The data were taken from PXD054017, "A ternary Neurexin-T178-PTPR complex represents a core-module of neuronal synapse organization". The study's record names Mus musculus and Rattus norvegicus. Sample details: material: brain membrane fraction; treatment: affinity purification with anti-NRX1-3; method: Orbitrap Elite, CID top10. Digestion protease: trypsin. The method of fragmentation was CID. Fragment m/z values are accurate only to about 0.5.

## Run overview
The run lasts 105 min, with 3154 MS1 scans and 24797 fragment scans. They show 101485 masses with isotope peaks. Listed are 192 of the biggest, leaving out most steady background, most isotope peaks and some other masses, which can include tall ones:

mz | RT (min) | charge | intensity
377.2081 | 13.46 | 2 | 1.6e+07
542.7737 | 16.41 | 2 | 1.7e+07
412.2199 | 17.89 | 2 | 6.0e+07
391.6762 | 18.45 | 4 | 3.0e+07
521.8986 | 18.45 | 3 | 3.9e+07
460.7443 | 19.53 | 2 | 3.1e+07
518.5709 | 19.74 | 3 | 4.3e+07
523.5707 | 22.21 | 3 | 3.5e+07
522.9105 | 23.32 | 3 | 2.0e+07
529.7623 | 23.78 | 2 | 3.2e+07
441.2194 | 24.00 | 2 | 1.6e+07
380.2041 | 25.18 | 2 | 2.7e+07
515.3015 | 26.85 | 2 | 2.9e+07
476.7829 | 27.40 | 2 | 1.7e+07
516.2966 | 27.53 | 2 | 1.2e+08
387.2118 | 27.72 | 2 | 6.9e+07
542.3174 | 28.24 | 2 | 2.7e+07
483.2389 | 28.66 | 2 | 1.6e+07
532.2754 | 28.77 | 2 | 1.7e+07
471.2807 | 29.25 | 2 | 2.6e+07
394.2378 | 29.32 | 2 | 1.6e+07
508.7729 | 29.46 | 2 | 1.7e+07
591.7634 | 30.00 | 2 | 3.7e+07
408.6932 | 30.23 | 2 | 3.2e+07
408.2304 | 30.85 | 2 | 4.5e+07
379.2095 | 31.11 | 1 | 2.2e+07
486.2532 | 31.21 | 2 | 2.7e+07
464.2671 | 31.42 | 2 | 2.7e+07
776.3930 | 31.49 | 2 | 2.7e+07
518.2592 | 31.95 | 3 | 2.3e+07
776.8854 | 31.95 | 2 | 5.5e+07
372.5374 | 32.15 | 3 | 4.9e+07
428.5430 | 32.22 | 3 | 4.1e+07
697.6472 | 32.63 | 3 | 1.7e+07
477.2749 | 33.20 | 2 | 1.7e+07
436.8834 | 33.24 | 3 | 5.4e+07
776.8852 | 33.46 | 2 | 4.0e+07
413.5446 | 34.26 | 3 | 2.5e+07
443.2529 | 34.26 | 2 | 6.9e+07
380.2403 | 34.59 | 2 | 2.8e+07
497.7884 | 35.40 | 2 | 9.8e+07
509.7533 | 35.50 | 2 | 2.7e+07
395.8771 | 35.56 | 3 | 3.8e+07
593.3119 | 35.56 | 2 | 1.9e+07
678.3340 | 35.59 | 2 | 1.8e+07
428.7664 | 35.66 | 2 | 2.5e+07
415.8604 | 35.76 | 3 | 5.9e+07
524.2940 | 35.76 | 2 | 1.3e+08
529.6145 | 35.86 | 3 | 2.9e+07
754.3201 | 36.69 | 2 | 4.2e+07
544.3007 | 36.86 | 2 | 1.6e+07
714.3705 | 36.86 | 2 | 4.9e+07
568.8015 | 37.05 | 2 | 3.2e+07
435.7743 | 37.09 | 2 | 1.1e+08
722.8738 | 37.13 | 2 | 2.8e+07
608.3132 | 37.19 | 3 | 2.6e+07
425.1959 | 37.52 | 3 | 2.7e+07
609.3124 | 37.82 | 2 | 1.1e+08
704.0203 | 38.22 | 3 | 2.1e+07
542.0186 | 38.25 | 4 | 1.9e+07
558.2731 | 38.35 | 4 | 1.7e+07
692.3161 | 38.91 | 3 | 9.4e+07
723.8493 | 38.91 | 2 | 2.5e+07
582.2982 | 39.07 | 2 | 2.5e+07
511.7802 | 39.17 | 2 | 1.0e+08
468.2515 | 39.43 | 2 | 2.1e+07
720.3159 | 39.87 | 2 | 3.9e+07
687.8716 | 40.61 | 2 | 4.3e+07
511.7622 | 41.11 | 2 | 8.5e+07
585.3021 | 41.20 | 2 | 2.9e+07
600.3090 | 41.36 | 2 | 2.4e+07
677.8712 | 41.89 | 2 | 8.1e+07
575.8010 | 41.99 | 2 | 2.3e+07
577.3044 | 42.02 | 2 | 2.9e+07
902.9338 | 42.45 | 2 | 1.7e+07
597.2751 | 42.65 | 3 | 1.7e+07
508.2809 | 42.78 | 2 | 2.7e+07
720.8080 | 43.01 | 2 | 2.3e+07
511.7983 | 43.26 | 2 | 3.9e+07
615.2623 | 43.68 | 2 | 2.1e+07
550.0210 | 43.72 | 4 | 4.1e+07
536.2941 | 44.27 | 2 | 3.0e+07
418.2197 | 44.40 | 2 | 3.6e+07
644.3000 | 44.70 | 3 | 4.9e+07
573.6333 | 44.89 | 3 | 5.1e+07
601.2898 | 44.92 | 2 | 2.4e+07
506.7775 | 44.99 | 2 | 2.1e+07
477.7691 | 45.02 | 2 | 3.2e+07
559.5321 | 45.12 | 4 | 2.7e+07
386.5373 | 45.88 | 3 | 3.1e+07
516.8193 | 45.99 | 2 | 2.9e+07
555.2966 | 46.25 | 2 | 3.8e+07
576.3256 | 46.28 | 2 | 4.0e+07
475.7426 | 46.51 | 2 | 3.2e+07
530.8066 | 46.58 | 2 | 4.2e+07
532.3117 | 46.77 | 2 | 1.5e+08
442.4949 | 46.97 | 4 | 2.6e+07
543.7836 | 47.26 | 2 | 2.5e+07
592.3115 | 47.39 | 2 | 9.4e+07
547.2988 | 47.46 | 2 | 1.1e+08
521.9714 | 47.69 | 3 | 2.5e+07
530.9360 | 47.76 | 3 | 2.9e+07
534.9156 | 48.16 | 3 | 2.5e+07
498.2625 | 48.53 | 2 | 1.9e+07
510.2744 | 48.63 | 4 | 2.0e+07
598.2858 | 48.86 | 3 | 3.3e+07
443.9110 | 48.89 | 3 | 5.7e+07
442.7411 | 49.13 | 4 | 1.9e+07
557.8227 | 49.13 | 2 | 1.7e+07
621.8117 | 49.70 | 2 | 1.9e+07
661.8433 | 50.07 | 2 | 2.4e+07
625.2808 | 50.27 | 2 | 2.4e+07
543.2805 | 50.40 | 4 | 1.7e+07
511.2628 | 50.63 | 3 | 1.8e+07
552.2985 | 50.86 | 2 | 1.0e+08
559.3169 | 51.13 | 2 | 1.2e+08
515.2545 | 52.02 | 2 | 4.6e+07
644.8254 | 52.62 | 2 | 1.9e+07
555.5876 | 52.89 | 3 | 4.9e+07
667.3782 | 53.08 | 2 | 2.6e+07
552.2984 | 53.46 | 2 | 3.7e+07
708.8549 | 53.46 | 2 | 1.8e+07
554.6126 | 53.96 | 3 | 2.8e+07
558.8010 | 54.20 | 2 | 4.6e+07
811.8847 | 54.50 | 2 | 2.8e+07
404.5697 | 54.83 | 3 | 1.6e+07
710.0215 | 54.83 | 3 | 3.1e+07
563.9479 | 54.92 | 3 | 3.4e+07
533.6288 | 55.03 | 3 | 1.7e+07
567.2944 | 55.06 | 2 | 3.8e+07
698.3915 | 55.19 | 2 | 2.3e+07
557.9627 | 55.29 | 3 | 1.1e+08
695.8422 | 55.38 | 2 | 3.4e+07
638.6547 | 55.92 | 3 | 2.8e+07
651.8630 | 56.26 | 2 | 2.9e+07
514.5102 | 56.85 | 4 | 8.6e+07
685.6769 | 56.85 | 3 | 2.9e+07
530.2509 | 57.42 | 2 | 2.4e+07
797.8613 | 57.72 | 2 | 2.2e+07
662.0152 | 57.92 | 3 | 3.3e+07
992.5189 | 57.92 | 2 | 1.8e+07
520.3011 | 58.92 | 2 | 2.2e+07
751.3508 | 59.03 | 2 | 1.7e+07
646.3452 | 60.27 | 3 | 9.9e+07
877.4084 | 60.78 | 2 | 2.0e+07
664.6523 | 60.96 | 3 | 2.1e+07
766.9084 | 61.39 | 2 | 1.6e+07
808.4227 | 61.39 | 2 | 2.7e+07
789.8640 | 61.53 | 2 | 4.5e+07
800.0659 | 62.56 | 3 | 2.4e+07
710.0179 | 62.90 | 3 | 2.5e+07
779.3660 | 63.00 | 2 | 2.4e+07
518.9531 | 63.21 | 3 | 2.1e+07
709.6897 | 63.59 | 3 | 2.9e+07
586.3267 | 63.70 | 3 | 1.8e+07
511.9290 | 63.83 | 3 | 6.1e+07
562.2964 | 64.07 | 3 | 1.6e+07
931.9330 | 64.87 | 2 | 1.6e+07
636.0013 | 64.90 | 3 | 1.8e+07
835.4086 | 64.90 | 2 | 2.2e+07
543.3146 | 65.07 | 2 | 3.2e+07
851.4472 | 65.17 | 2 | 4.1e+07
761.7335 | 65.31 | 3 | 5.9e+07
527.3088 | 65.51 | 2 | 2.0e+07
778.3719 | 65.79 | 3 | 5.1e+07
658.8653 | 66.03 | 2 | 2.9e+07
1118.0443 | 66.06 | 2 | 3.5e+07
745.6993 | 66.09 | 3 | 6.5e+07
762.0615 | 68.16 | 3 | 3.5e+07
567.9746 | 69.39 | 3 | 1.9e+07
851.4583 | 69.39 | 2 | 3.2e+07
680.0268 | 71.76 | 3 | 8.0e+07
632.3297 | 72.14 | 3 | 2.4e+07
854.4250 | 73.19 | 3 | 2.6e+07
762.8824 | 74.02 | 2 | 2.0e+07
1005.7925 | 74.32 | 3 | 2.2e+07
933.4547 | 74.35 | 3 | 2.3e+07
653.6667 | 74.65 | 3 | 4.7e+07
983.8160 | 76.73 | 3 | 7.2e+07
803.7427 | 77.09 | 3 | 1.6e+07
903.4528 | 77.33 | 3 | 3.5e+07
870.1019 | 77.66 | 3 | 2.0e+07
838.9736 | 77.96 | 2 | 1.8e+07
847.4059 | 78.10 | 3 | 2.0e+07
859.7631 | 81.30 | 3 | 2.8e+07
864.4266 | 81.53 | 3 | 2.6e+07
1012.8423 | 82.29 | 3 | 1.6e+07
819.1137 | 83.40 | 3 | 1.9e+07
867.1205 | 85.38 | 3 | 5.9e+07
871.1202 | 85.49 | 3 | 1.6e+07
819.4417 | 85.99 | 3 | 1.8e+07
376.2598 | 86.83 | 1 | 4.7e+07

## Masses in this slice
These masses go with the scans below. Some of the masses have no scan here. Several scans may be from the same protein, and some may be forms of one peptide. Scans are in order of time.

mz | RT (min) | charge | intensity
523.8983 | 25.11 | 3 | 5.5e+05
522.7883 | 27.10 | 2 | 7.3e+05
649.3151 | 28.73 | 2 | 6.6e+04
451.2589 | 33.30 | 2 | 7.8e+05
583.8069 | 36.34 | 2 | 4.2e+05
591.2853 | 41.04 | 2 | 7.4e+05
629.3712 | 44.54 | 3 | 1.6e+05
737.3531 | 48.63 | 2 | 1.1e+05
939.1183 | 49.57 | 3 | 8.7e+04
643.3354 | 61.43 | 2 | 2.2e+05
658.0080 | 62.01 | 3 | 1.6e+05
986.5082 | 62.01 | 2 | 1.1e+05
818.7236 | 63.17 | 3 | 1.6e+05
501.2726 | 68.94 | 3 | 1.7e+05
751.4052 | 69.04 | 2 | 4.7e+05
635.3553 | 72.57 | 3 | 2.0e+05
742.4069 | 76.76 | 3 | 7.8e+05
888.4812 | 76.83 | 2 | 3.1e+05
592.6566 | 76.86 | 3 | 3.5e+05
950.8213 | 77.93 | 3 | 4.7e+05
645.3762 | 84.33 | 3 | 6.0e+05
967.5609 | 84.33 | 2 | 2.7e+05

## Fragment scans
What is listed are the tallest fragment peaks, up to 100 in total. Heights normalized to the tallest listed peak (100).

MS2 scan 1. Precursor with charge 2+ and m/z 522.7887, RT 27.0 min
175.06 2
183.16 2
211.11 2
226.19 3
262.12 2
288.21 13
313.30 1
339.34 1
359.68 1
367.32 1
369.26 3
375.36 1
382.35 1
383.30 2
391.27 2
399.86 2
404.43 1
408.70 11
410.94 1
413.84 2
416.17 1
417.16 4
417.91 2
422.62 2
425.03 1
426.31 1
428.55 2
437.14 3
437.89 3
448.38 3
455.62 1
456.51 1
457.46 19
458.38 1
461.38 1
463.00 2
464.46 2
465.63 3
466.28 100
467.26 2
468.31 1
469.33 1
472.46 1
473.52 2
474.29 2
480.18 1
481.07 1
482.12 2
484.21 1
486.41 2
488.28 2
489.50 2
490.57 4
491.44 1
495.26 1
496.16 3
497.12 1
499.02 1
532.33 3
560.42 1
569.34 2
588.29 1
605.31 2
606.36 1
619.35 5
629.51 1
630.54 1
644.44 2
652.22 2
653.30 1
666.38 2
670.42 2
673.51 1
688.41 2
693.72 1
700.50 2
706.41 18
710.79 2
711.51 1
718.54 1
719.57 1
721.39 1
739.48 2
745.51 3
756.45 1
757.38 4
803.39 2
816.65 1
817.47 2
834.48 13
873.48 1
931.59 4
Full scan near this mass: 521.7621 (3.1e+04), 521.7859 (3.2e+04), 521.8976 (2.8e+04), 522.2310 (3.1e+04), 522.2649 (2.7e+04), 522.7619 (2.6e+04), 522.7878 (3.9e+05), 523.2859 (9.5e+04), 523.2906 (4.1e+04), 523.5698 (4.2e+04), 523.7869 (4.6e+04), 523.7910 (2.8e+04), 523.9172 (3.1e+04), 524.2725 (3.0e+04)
Ions assigned: y2 +LR 288.21, y3 +E 417.16, y5 +TT 619.35, y6 +S 706.41, y7 +Q 834.48, y7^2 417.91, y8 +P 931.59, y8^2 466.28, b7 757.38, y7-H2O^2 408.70, y8-H2O^2 457.46
Suggested sequence: IPQSTTELR
P(correct): 99%

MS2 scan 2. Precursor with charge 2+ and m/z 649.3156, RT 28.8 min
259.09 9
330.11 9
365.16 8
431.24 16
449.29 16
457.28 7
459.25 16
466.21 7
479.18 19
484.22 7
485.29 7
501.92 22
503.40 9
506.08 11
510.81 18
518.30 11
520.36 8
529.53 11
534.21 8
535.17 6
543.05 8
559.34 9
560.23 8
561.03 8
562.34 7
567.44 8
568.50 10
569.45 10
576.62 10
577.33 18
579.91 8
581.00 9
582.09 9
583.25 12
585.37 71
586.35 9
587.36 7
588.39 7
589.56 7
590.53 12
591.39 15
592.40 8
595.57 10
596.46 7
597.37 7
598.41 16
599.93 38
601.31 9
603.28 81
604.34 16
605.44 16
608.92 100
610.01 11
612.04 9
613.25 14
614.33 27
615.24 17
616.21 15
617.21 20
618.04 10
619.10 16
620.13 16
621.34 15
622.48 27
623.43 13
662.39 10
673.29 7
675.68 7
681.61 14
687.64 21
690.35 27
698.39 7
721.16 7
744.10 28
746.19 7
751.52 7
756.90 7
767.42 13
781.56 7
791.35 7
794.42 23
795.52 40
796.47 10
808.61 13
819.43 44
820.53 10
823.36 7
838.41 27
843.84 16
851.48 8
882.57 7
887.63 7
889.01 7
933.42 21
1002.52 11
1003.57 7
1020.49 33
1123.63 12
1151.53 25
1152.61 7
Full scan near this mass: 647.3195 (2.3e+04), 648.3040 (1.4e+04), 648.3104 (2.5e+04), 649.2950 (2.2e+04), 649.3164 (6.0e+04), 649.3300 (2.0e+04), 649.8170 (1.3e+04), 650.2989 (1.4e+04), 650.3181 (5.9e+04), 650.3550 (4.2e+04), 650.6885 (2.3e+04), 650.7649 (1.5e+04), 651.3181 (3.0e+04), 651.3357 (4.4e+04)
Ions assigned: y3 +SMK 365.16, y4 +N 479.18, b3 +RYE 449.29, b4 +Q 577.33, b5 +L 690.35, b6 +E 819.43, b7 +N 933.42, b8 +S 1020.49, b9 +M 1151.53, b3-H2O 431.24, b4-H2O 559.34, b5-NH3 673.29, b8-H2O 1002.52, b6 13C 820.53, b9 13C 1152.61
Suggested sequence: RYEQLENSMK
P(correct): 99%

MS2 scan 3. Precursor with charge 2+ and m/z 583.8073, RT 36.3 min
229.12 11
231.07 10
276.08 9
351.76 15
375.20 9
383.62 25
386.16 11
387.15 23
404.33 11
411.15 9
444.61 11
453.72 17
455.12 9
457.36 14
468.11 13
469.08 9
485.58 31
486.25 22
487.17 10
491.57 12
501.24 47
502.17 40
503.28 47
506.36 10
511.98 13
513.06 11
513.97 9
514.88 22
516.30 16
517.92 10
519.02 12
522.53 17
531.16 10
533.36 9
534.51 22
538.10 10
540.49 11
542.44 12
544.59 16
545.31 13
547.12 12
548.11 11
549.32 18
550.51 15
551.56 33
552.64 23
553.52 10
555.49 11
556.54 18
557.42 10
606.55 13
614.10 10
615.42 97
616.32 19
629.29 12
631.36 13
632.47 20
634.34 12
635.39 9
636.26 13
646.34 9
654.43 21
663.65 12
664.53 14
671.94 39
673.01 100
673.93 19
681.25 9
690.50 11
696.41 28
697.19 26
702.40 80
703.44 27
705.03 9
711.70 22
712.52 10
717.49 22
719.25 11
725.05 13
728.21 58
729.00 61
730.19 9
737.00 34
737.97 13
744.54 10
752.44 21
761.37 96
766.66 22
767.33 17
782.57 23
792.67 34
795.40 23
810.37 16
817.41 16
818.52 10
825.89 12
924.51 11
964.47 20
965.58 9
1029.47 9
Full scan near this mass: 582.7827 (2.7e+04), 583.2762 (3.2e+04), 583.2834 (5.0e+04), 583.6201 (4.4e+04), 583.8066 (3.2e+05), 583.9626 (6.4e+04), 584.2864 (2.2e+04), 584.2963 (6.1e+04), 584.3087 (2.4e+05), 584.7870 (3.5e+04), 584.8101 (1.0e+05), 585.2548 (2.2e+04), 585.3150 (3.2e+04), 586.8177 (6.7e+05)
Ions assigned: no assignments
Suggested sequence: none found

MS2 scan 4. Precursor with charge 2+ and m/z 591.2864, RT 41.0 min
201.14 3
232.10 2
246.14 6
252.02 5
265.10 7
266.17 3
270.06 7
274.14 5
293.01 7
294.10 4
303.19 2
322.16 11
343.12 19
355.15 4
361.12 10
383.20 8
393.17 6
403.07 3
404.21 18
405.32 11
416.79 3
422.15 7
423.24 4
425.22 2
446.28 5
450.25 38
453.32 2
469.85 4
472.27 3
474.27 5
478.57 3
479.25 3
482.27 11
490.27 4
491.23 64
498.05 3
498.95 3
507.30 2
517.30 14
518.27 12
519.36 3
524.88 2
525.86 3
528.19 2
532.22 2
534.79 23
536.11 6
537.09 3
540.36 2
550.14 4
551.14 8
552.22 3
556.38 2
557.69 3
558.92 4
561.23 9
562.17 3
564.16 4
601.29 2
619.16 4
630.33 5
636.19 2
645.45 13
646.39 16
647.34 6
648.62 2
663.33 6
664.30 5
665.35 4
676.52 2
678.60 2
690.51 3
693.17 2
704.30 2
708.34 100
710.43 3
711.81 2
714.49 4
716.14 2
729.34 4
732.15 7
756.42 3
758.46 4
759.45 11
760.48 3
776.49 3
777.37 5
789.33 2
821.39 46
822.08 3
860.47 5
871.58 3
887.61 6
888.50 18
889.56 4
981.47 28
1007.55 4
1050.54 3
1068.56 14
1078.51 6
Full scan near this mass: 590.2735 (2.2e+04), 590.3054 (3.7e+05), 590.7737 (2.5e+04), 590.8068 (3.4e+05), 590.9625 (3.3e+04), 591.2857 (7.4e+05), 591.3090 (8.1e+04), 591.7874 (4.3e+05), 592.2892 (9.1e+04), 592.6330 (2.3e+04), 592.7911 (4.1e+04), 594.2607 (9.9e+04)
Ions assigned: y2 +FR 322.16, y3 +A 393.17, y4 +G 450.25, y6 +EE 708.34, y7 +I 821.39, y8 +C(+57.02) 981.47, y8^2 491.23, y9 +S 1068.56, y9^2 534.79, b2 +IS 201.14, b3 +C(+57.02) 361.12, b4 +I 474.27, b7 +EEG 789.33, b8 +A 860.47, b9 +F 1007.55, y5-H2O 561.23, y8-H2O^2 482.27, y9-H2O 1050.54, b3-H2O 343.12, a4 446.28
Suggested sequence: ISC(+57.02)IEEGAFR
P(correct): 99%

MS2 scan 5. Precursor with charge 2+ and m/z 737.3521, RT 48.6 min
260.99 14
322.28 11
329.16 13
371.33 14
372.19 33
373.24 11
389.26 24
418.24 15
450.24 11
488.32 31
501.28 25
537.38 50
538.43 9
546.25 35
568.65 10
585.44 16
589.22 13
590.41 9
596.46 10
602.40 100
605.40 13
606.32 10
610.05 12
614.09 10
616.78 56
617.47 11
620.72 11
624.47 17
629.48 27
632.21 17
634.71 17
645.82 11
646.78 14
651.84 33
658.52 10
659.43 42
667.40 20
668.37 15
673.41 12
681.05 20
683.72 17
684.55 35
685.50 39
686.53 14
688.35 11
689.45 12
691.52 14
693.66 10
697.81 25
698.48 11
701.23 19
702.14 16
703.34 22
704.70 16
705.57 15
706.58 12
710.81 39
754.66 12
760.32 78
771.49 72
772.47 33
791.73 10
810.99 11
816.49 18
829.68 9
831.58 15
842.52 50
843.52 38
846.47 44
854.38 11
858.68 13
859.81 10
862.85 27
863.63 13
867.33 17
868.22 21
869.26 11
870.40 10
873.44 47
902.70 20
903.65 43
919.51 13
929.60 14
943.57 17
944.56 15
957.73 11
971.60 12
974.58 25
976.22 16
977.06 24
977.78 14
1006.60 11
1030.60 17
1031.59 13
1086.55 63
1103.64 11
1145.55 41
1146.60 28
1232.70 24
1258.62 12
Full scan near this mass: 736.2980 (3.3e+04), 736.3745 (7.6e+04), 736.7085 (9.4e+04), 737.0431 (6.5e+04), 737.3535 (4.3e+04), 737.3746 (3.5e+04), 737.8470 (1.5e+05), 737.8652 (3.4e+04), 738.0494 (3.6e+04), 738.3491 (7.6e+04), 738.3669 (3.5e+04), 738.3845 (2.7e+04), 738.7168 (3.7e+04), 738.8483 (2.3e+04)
Ions assigned: y2 +FR 322.28, y3 +Q 450.24, y4 +S 537.38, y5 +F 684.55, y6 +S 771.49, y7 +A 842.52, y8 +T 943.57, y9 +S 1030.60, y10 +D 1145.55, y11 +I 1258.62, b3 +NTI 329.16, b7 703.34, y5-NH3 667.40, b9-H2O 919.51, y4 13C 538.43, y6 13C 772.47, y9 13C 1031.59, y10 13C 1146.60
Suggested sequence: NTIDSTASFSQFR
P(correct): 99%

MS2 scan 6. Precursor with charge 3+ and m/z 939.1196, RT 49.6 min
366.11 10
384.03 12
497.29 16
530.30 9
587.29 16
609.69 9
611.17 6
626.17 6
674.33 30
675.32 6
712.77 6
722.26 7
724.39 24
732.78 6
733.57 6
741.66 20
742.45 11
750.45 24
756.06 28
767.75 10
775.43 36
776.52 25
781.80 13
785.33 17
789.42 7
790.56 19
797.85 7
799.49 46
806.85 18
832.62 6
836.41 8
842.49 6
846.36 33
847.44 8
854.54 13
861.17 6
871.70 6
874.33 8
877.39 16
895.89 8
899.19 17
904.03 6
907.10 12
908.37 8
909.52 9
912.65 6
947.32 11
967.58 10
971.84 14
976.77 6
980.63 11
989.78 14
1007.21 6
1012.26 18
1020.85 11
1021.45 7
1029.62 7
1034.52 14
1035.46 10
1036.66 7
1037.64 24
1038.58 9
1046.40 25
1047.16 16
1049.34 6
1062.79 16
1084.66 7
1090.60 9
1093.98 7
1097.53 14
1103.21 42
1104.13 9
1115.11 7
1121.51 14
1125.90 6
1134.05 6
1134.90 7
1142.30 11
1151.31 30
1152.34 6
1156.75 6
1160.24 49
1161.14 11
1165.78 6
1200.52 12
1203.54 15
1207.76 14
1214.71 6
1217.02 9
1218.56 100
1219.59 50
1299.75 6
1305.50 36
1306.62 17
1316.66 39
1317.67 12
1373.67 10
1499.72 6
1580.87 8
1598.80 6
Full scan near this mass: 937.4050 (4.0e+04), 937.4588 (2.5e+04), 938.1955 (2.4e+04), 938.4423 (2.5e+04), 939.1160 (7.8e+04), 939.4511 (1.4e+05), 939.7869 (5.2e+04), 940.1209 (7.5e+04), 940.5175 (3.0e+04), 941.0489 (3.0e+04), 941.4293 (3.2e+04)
Ions assigned: y6 530.30, y7 +G 587.29, y8 +S 674.33, y9 +T 775.43, y10 +A 846.36, y11 +T 947.32, y12 +S 1034.52, y13 +S 1121.51, y14 +P 1218.56, y14^2 609.69, y15 +S 1305.50, y17 +GH 1499.72, y17^2 750.45, y18^2 +L 806.85, y21^2 +DHL 989.78, y22^2 +N 1046.40, y23^2 +L 1103.21, y24^2 +N 1160.24, y25^2 +L 1217.02, b4 384.03, b5 +L 497.29, b6 +N 611.17, b7 +L 724.39, b10 +NDH 1090.60, b11 +L 1203.54, b12 +L 1316.66, b13 +G 1373.67, b14^2 +H 756.06, b15^2 +S 799.49, b20^2 1020.85, b22^2 +TS 1115.11, y14-H2O 1200.52, y18-H2O^2 797.85, y21-H2O^2 980.63, y22-H2O^2 1037.64, y25-H2O^2 1207.76, b4-H2O 366.11, b15-H2O^2 790.56, y19-H2O^2 or y26^3 854.54, y8 13C 675.32, y10 13C 847.44, y12 13C 1035.46, y14 13C 1219.59, y15 13C 1306.62, b12 13C 1317.67
Suggested sequence: (-17.03)-QGSQLNLNDHLLGHSPSSTATSGPGGGSR
P(correct): 99%

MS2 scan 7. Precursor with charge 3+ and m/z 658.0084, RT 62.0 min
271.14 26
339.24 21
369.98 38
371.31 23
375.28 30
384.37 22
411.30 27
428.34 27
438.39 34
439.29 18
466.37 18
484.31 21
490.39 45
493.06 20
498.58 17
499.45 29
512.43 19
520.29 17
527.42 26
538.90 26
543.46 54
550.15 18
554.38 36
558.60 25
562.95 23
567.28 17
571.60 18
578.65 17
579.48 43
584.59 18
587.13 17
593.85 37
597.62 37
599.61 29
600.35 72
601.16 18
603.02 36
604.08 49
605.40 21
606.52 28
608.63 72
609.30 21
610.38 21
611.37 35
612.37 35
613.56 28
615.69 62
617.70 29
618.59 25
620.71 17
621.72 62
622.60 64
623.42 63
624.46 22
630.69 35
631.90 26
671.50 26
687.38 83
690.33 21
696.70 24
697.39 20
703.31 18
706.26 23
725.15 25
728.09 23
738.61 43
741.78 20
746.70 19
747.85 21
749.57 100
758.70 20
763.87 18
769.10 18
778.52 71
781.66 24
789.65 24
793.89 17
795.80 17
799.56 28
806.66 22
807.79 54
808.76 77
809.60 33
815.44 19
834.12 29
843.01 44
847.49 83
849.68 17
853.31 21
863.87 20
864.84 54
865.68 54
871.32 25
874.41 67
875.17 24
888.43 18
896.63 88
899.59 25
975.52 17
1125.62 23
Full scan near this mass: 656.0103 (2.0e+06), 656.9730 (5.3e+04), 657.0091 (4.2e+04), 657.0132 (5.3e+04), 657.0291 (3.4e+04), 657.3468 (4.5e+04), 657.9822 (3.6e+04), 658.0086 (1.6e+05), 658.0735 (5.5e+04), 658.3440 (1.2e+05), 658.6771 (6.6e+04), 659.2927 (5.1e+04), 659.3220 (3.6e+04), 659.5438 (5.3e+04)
Ions assigned: y3 +SLR 375.28, y5 +PA 543.46, y6 +G 600.35, y8 +C(+57.02)S 847.49, y9 +Q 975.52, y10^2 +T 538.90, y11^2 +F 612.37, y13^2 +GL 697.39, y16^2 +PTI 853.31, b4 466.37, b5 +I 579.48, b7 +GL 749.57, b8 +F 896.63, b9^2 +T 499.45, b10 +Q 1125.62, b15^2 799.56, b16^2 +S 843.01, b17^2 +L 899.59, y4-H2O 428.34, y6 13C 601.16
Suggested sequence: (-17.03)-QRPTIGLFTQC(+57.02)SGPASLR
P(correct): 99%

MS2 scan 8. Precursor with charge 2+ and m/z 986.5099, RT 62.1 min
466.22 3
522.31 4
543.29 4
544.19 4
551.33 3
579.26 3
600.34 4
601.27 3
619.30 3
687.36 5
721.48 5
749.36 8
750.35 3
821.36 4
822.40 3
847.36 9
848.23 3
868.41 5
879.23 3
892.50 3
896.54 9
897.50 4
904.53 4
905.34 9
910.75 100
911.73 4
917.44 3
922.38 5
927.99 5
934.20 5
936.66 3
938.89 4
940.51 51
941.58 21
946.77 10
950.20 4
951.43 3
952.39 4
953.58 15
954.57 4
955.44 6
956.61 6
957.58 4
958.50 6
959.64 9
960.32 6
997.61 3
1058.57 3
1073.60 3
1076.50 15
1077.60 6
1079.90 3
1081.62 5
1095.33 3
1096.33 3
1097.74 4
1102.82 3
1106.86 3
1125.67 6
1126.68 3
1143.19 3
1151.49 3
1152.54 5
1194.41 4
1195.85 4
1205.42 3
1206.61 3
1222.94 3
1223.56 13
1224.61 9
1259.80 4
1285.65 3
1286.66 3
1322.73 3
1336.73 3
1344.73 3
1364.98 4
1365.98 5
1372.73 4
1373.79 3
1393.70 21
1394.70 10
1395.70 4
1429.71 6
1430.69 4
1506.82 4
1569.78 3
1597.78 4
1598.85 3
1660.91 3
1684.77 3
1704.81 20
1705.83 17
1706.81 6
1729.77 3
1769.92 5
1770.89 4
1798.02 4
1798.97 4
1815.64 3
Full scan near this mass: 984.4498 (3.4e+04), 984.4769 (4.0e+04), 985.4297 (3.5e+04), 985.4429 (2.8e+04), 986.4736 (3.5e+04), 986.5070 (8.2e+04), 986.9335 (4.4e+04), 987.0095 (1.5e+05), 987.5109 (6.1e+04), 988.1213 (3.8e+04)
The same neutral mass as scan 7, at another charge and at about the same time. Recurring here: that scan's b4, b5, b7, b8, b10, y5, y6 and y8.
Ions assigned: y5 543.29, y6 +G 600.34, y7 +S 687.36, y8 +C(+57.02) 847.36, y10 +TQ 1076.50, y11 +F 1223.56, y12 +L 1336.73, y13 +G 1393.70, y14 +I 1506.82, y16 +PT 1704.81, b4 466.22, b5 +I 579.26, b7 +GL 749.36, b8 +F 896.54, b9 +T 997.61, b10 +Q 1125.67, b11 +C(+57.02) 1285.65, b12 +S 1372.73, b13 +G 1429.71, b15 +PA 1597.78, b16 +S 1684.77, b17 +L 1798.02, y9-NH3 958.50, y10-H2O 1058.57, b6-NH3 619.30, a5 551.33, a7 721.48, a8 868.41, a15 1569.78, a17 1769.92, b7 13C 750.35, y8 13C 848.23, b8 13C 897.50, y10 13C 1077.60, b10 13C 1126.68, y11 13C 1224.61, b12 13C 1373.79, y13 13C 1394.70, b13 13C 1430.69, b15 13C 1598.85, y16 13C 1705.83, b17 13C 1798.97
Suggested sequence: (-17.03)-QRPTIGLFTQC(+57.02)SGPASLR
P(correct): 99%

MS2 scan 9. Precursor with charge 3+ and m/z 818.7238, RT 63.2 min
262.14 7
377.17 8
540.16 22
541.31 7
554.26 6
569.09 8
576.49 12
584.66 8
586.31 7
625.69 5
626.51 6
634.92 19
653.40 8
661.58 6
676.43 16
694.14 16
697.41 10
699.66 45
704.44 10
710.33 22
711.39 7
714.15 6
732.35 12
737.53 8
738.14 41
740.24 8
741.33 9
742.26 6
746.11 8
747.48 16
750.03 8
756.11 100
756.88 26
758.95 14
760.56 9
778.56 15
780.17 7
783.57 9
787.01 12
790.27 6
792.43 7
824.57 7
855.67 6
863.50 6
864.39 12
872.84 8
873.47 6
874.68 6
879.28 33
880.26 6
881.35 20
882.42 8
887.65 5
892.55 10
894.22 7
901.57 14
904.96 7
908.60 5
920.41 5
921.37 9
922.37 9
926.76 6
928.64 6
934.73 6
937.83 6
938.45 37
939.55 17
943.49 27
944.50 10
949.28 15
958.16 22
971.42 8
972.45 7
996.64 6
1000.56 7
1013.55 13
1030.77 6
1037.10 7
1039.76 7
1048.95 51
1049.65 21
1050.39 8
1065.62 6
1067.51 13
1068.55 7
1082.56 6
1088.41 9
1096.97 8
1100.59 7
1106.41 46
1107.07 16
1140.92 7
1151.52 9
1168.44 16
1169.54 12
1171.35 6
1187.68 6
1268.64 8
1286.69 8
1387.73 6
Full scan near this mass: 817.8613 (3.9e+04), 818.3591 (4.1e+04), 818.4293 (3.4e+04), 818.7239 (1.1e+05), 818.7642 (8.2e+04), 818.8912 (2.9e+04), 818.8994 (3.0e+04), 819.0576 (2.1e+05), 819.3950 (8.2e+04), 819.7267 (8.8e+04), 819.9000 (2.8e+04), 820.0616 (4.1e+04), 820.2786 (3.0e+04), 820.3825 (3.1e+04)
Ions assigned: y2 +SR 262.14, y3 +D 377.17, y4 +Y 540.16, y5 +L 653.40, y6 +G 710.33, y8 +GN 881.35, y9 +G 938.45, y10 +E 1067.51, y11 +T 1168.44, y11^2 584.66, b9 1013.55, b10 +S 1100.59, b12 +SV 1286.69, b13 +T 1387.73, b14^2 +E 758.95, b17^2 +GGN 872.84, b18^2 +G 901.57, b19^2 +L 958.16, b21^2 +YD 1096.97, y9-NH3 921.37, y10-NH3 1050.39, b10-H2O 1082.56, b14-H2O^2 750.03, b18-H2O^2 892.55, b21-NH3^2 or b21-H2O^2 1088.41, y4 13C 541.31, y6 13C 711.39, y9 13C 939.55
Suggested sequence: SVNLSDHFLSSVTEGGNGLYDSR
P(correct): 99%

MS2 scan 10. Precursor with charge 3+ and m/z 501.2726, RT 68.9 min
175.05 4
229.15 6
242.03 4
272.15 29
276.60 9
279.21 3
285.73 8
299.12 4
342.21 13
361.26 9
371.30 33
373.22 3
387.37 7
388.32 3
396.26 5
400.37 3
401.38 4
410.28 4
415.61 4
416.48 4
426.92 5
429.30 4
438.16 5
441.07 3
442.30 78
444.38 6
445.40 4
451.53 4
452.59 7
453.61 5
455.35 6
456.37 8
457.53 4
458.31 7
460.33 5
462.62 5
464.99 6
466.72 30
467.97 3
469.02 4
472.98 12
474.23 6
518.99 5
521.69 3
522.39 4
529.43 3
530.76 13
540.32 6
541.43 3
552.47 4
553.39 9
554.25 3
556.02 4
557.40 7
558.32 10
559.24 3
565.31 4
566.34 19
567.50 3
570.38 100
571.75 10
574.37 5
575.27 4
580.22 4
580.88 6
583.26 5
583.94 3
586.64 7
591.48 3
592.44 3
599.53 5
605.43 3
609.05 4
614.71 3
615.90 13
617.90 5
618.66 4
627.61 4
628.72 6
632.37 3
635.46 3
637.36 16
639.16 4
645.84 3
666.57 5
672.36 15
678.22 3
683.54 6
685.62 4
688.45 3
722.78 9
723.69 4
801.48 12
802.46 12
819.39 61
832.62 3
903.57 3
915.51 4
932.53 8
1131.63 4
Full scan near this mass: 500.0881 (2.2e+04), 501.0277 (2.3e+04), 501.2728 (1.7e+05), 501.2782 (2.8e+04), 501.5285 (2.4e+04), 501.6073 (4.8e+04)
Ions assigned: y1 +R 175.05, y2 +P 272.15, y3 +V 371.30, y4 +A 442.30, y5 +Q 570.38, y5^2 285.73, y6 +L 683.54, y8^2 +NF 472.98, y10^2 +SE 580.88, y11^2 +L 637.36, b2 +LD 229.15, b4 +LS 429.30, b5 +E 558.32, b6 +N 672.36, b7 +F 819.39, b8 +L 932.53, b8^2 466.72, b9^2 +Q 530.76, b10 +A 1131.63, b10^2 566.34, b11^2 +V 615.90, y5-NH3 553.39, y10-H2O^2 571.75, b5-H2O 540.32, b7-H2O 801.48, b3 or y6^2 342.21, y5-NH3 13C 554.25, b5 13C 559.24
Suggested sequence: LDLSENFLQAVPR
P(correct): 99%

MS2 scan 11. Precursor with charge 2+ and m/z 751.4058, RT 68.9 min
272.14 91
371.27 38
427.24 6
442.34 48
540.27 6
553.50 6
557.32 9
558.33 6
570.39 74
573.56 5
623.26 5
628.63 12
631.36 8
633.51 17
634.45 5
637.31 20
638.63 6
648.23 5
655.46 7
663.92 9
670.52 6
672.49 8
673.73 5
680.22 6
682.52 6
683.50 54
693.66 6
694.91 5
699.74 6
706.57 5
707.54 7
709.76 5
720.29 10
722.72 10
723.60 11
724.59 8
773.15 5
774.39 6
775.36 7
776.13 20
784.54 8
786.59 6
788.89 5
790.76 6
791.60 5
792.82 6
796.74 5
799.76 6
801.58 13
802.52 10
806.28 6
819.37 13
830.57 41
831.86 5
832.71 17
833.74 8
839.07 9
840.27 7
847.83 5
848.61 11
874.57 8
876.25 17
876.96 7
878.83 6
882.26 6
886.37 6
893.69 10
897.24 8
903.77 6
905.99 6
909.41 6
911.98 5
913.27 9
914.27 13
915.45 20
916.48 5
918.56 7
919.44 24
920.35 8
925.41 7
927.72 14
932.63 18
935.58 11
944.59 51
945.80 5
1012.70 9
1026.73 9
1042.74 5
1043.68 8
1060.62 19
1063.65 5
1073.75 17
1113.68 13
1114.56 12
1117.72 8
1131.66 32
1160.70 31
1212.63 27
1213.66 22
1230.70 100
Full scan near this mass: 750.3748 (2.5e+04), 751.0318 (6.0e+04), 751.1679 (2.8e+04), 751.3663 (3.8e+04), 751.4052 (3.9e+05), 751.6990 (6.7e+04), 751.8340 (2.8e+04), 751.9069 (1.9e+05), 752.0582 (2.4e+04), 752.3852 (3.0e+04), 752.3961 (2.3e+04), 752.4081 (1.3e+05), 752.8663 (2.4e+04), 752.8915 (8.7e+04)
The same neutral mass as scan 10, in a different charge state and at about the same time. The peaks in common include that scan's b7, b8, b10, y2, y3, y4, y5 and y6.
Ions assigned: y2 +PR 272.14, y3 +V 371.27, y4 +A 442.34, y5 +Q 570.39, y6 +L 683.50, y7 +F 830.57, y8 +N 944.59, y9 +E 1073.75, y10 +S 1160.70, b5 558.33, b6 +N 672.49, b7 +F 819.37, b8 +L 932.63, b9 +Q 1060.62, b10 +A 1131.66, b11 +V 1230.70, b5-H2O 540.27, b6-NH3 655.46, b8-NH3 915.45, b10-H2O 1113.68, b11-H2O 1212.63, b8-NH3 13C 916.48
Suggested sequence: LDLSENFLQAVPR
P(correct): 99%

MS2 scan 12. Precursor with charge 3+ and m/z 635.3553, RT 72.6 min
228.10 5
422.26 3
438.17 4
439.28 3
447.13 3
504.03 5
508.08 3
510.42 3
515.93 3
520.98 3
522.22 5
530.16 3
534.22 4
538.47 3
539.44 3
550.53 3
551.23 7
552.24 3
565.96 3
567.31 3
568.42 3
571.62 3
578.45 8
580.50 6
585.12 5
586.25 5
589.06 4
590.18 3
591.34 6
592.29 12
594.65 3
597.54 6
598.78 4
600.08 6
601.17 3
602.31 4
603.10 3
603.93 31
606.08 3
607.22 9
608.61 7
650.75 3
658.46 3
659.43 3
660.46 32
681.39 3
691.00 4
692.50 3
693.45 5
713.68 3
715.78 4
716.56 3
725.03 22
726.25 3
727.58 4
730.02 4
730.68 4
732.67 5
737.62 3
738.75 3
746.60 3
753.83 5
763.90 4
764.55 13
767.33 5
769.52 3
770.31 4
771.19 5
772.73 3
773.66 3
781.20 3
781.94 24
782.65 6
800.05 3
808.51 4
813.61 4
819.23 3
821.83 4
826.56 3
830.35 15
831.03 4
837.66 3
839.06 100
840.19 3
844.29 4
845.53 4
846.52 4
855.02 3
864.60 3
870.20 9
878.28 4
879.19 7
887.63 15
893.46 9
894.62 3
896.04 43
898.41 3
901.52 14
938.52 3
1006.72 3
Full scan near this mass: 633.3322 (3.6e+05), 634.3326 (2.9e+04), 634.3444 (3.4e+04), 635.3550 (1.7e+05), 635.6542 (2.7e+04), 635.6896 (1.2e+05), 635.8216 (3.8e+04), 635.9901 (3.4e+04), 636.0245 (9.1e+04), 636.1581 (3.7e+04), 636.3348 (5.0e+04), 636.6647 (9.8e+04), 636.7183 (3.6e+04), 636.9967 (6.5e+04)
Ions assigned: y3 +FKK 422.26, y5 +GL 592.29, y6 +T 693.45, y7 +A 764.55, y8 +E 893.46, y11^2 +SIL 603.93, y12^2 +I 660.46, y13^2 +E 725.03, y14^2 +N 781.94, y15^2 +N 839.06, y16^2 +N 896.04, b2 +LN 228.10, b8 898.41, y15-H2O^2 or y15-NH3^2 830.35, y8 13C 894.62
Suggested sequence: LNNNEISILEATGLFKK
P(correct): 99%

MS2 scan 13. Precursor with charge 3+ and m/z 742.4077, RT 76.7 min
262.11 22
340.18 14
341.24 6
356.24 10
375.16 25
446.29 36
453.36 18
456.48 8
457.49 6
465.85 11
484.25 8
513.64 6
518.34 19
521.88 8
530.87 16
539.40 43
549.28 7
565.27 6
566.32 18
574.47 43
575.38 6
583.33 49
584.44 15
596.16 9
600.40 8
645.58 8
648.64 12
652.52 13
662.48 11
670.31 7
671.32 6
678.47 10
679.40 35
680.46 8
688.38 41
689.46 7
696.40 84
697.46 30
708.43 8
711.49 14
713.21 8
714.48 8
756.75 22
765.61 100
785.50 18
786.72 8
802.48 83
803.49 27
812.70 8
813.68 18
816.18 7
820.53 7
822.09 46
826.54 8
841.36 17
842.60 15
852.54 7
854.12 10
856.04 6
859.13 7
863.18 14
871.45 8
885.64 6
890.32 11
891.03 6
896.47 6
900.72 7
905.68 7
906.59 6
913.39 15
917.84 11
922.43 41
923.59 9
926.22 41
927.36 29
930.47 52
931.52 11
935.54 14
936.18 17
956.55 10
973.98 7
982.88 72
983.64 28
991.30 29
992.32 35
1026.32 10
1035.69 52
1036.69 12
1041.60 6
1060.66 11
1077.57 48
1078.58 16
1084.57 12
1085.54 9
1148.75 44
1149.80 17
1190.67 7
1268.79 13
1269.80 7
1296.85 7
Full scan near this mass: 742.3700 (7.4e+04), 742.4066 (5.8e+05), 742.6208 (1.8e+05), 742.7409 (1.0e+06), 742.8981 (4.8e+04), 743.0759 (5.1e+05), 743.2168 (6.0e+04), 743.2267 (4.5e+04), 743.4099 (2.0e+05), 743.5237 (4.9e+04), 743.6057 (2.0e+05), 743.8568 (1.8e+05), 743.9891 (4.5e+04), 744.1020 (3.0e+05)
Ions assigned: y2 +SR 262.11, y3 +L 375.16, y4 +A 446.29, y5 +Q 574.47, y6 +N 688.38, y7 +N 802.48, y8 +Q 930.47, y8^2 465.85, y9 +F 1077.57, y9^2 539.40, y10 +L 1190.67, y10^2 596.16, y11^2 +L 652.52, y13^2 +PE 765.61, y14^2 +L 822.09, y15^2 +V 871.45, y16^2 +Q 935.54, y17^2 +L 992.32, b3 +NQL 356.24, b4 +Q 484.25, b5 +V 583.33, b6 +L 696.40, b8 +PE 922.43, b9 +L 1035.69, b9^2 518.34, b10 +L 1148.75, b11^2 +F 648.64, b14^2 +QNN 826.54, b16^2 +QA 926.22, b17^2 +L 982.88, b18^2 +S 1026.32, y6-H2O 670.31, b5-H2O 565.27, b6-H2O 678.47, b6-NH3 679.40, y5 13C 575.38, b5 13C 584.44, b6-NH3 13C 680.46, y6 13C 689.46, b6 13C 697.46, y7 13C 803.49, b8 13C 923.59, y8 13C 931.52, b9 13C 1036.69, y9 13C 1078.58, b10 13C 1149.80
Suggested sequence: NQLQVLPELLFQNNQALSR
P(correct): 99%

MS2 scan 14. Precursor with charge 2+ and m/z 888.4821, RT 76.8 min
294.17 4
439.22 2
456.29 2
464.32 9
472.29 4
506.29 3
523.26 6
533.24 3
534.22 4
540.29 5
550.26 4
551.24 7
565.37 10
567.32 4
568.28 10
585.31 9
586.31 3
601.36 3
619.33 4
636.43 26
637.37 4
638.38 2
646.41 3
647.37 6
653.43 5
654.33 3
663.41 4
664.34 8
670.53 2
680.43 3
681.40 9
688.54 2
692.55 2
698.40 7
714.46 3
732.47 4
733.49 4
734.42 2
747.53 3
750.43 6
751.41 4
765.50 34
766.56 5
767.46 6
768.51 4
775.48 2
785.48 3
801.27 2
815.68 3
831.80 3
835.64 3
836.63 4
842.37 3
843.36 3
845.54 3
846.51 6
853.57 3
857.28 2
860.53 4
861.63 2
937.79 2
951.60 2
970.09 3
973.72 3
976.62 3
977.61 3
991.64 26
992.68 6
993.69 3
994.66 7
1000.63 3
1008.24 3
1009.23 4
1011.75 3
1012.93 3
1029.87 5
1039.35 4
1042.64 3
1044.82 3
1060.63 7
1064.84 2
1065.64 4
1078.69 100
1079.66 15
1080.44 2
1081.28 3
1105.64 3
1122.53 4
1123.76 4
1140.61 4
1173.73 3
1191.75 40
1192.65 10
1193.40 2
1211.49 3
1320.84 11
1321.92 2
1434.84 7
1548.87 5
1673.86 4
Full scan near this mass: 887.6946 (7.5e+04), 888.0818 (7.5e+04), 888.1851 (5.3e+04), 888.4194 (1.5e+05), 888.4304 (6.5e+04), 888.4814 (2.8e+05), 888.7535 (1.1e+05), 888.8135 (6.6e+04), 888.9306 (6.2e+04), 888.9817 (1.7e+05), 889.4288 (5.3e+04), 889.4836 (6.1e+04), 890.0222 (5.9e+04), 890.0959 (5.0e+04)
Compared with scan 12, the neutral mass is about 128.09 Da lighter. Moved by the same mass: scan 12's y3 to 294.17 (y2 here), y5 to 464.32 (y4 here), y6 to 565.37 (y5 here), y7 to 636.43 (y6 here), y8 to 765.50 (y7 here).
Ions assigned: y2 +FK 294.17, y4 +GL 464.32, y5 +T 565.37, y6 +A 636.43, y7 +E 765.50, y9 +IL 991.64, y10 +S 1078.69, y11 +I 1191.75, y12 +E 1320.84, y13 +N 1434.84, y14 +N 1548.87, b4 456.29, b5 +E 585.31, b6 +I 698.40, b7 +S 785.48, b10 +ILE 1140.61, y7-H2O 747.53, y8-H2O 860.53, y10-H2O 1060.63, y11-H2O 1173.73, b4-NH3 439.22, b5-H2O 567.32, b5-NH3 568.28, b6-H2O 680.43, b6-NH3 681.40, b7-H2O 767.46, b9-NH3 994.66, b10-H2O 1122.53, b5 13C 586.31, y6 13C 637.37, y7 13C 766.56, y8-H2O 13C 861.63, y9 13C 992.68, y10 13C 1079.66, y11 13C 1192.65, y12 13C 1321.92
Suggested sequence: LNNNEISILEATGLFK
P(correct): 99%

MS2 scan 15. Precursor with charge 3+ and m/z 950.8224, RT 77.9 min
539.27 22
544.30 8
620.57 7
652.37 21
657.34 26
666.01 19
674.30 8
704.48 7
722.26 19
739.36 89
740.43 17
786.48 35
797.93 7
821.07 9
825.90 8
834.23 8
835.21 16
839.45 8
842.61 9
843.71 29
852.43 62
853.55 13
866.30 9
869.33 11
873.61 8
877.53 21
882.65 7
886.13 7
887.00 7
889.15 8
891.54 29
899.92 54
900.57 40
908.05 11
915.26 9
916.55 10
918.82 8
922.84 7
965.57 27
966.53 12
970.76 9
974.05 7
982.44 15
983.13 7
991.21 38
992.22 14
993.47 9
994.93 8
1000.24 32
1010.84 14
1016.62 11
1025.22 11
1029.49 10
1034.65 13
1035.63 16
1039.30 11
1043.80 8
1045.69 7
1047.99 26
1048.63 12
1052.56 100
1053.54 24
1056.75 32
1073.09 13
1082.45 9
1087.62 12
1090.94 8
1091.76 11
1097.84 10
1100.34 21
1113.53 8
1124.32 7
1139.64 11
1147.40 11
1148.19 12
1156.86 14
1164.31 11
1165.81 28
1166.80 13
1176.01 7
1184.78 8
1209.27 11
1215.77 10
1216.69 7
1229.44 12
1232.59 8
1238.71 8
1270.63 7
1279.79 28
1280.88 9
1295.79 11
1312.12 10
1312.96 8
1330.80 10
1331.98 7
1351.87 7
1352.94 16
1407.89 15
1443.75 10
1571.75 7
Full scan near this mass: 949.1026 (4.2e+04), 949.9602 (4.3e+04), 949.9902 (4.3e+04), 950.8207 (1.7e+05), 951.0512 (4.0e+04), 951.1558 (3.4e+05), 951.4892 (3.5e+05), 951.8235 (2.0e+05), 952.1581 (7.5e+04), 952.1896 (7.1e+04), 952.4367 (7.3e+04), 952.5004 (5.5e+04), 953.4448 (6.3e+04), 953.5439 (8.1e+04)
Ions assigned: y4 539.27, y5 +L 652.37, y6 +S 739.36, y7 +L 852.43, y8 +L 965.57, y9 +S 1052.56, y10 +L 1165.81, y11 +N 1279.79, y12 +Q 1407.89, y12^2 704.48, y15^2 +QDL 882.65, y19^2 1097.84, y22^2 +C(+57.02)IR 1312.12, b5 657.34, b9 1087.62, b9^2 544.30, b11^2 +QD 666.01, b12 +L 1443.75, b13 +Q 1571.75, b13^2 786.48, b14^2 +N 843.71, b15^2 +L 899.92, b17^2 +SL 1000.24, b18^2 +L 1056.75, b19^2 +S 1100.34, b20^2 +L 1156.86, b22^2 +YD 1295.79, b23^2 +N 1352.94, b17-H2O^2 or y17^2 991.21, y6 13C 740.43, y7 13C 853.55, y8 13C 966.53, y9 13C 1053.54, y10 13C 1166.80, y11 13C 1280.88
Suggested sequence: INC(+57.02)IRPDAFQDLQNLSLLSLYDNK
P(correct): 99%

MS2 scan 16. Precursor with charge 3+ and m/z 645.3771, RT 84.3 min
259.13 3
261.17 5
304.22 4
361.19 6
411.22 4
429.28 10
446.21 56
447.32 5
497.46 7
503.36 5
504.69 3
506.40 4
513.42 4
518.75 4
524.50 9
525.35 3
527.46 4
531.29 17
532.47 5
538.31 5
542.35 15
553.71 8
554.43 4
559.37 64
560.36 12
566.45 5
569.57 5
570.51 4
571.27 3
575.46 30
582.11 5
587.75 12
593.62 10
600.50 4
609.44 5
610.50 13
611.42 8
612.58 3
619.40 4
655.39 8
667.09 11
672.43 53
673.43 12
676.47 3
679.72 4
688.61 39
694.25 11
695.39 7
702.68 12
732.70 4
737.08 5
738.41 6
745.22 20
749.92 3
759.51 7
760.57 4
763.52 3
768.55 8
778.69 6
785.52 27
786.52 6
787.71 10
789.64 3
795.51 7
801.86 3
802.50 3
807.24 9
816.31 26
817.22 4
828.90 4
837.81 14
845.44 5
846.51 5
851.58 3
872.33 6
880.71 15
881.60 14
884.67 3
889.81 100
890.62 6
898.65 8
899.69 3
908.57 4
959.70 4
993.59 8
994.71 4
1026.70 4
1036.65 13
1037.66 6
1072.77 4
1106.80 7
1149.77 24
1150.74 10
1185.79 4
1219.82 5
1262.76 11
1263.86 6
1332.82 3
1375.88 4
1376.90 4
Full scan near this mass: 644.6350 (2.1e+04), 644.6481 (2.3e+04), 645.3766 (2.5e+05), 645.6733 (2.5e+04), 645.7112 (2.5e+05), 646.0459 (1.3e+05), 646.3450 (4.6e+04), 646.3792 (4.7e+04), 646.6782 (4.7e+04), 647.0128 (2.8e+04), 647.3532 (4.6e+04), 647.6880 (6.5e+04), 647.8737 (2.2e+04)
Ions assigned: y2 +NK 261.17, y4 +NA 446.21, y5 +L 559.37, y6 +L 672.43, y7 +L 785.52, y8 +L 898.65, y9 +Q 1026.70, y12^2 +YTL 702.68, y14^2 +GL 787.71, y15^2 +G 816.31, y16^2 +F 889.81, b3 +GVF 304.22, b4 +G 361.19, b6 +GL 531.29, b8 +YT 795.51, b9 +L 908.57, b10 +Q 1036.65, b11 +L 1149.77, b11^2 575.46, b12 +L 1262.76, b13 +L 1375.88, b13^2 688.61, b14^2 +L 745.22, b16^2 +NA 837.81, y4-NH3 429.28, y5-NH3 542.35, y6-NH3 655.39, y7-NH3 768.55, y15-H2O^2 807.24, y16-H2O^2 or y8-H2O 880.71, y4 13C 447.32, b6 13C 532.47, y5 13C 560.36, y6 13C 673.43, y7 13C 786.52, y8 13C 899.69, b10 13C 1037.66, b11 13C 1150.74, b12 13C 1263.86, b13 13C 1376.90
Suggested sequence: GVFGGLYTLQLLLLNANK
P(correct): 99%

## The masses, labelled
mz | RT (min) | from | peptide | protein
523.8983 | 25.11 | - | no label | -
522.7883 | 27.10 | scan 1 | IPQSTTELR | Slit1
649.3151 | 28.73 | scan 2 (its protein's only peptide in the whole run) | RYEQLENSMK | Brinp3 (rests on one peptide)
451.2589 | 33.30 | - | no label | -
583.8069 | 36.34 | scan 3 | no label | -
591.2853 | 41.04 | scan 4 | ISC(+57.02)IEEGAFR | Slit1
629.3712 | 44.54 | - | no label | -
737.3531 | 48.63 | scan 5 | NTIDSTASFSQFR | Cables1
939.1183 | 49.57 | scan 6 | (-17.03)-QGSQLNLNDHLLGHSPSSTATSGPGGGSR | Kcnn3
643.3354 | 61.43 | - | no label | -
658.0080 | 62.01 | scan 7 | (-17.03)-QRPTIGLFTQC(+57.02)SGPASLR | Slit1
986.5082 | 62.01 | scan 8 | (-17.03)-QRPTIGLFTQC(+57.02)SGPASLR | Slit1
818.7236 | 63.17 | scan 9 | SVNLSDHFLSSVTEGGNGLYDSR | Dzank1
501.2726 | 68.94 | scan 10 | LDLSENFLQAVPR | Slit1
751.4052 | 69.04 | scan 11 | LDLSENFLQAVPR | Slit1
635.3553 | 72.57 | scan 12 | LNNNEISILEATGLFKK | Slit1
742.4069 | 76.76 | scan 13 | NQLQVLPELLFQNNQALSR | Slit1
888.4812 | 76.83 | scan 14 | LNNNEISILEATGLFK | Slit1
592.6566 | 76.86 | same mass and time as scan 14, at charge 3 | LNNNEISILEATGLFK | Slit1
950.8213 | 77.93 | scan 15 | INC(+57.02)IRPDAFQDLQNLSLLSLYDNK | Slit1
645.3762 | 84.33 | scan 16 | GVFGGLYTLQLLLLNANK | Slit1
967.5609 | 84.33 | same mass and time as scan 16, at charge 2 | GVFGGLYTLQLLLLNANK | Slit1

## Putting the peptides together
- Scans 1, 4, 7, 8, 10, 11, 12, 13, 14, 15 and 16: 9 peptides of Slit homolog 1 protein (Slit1, Q80TR4). These scans cover residues 119-150, 169-178, 232-249, 375-416 and 538-563 of its 1531 residues.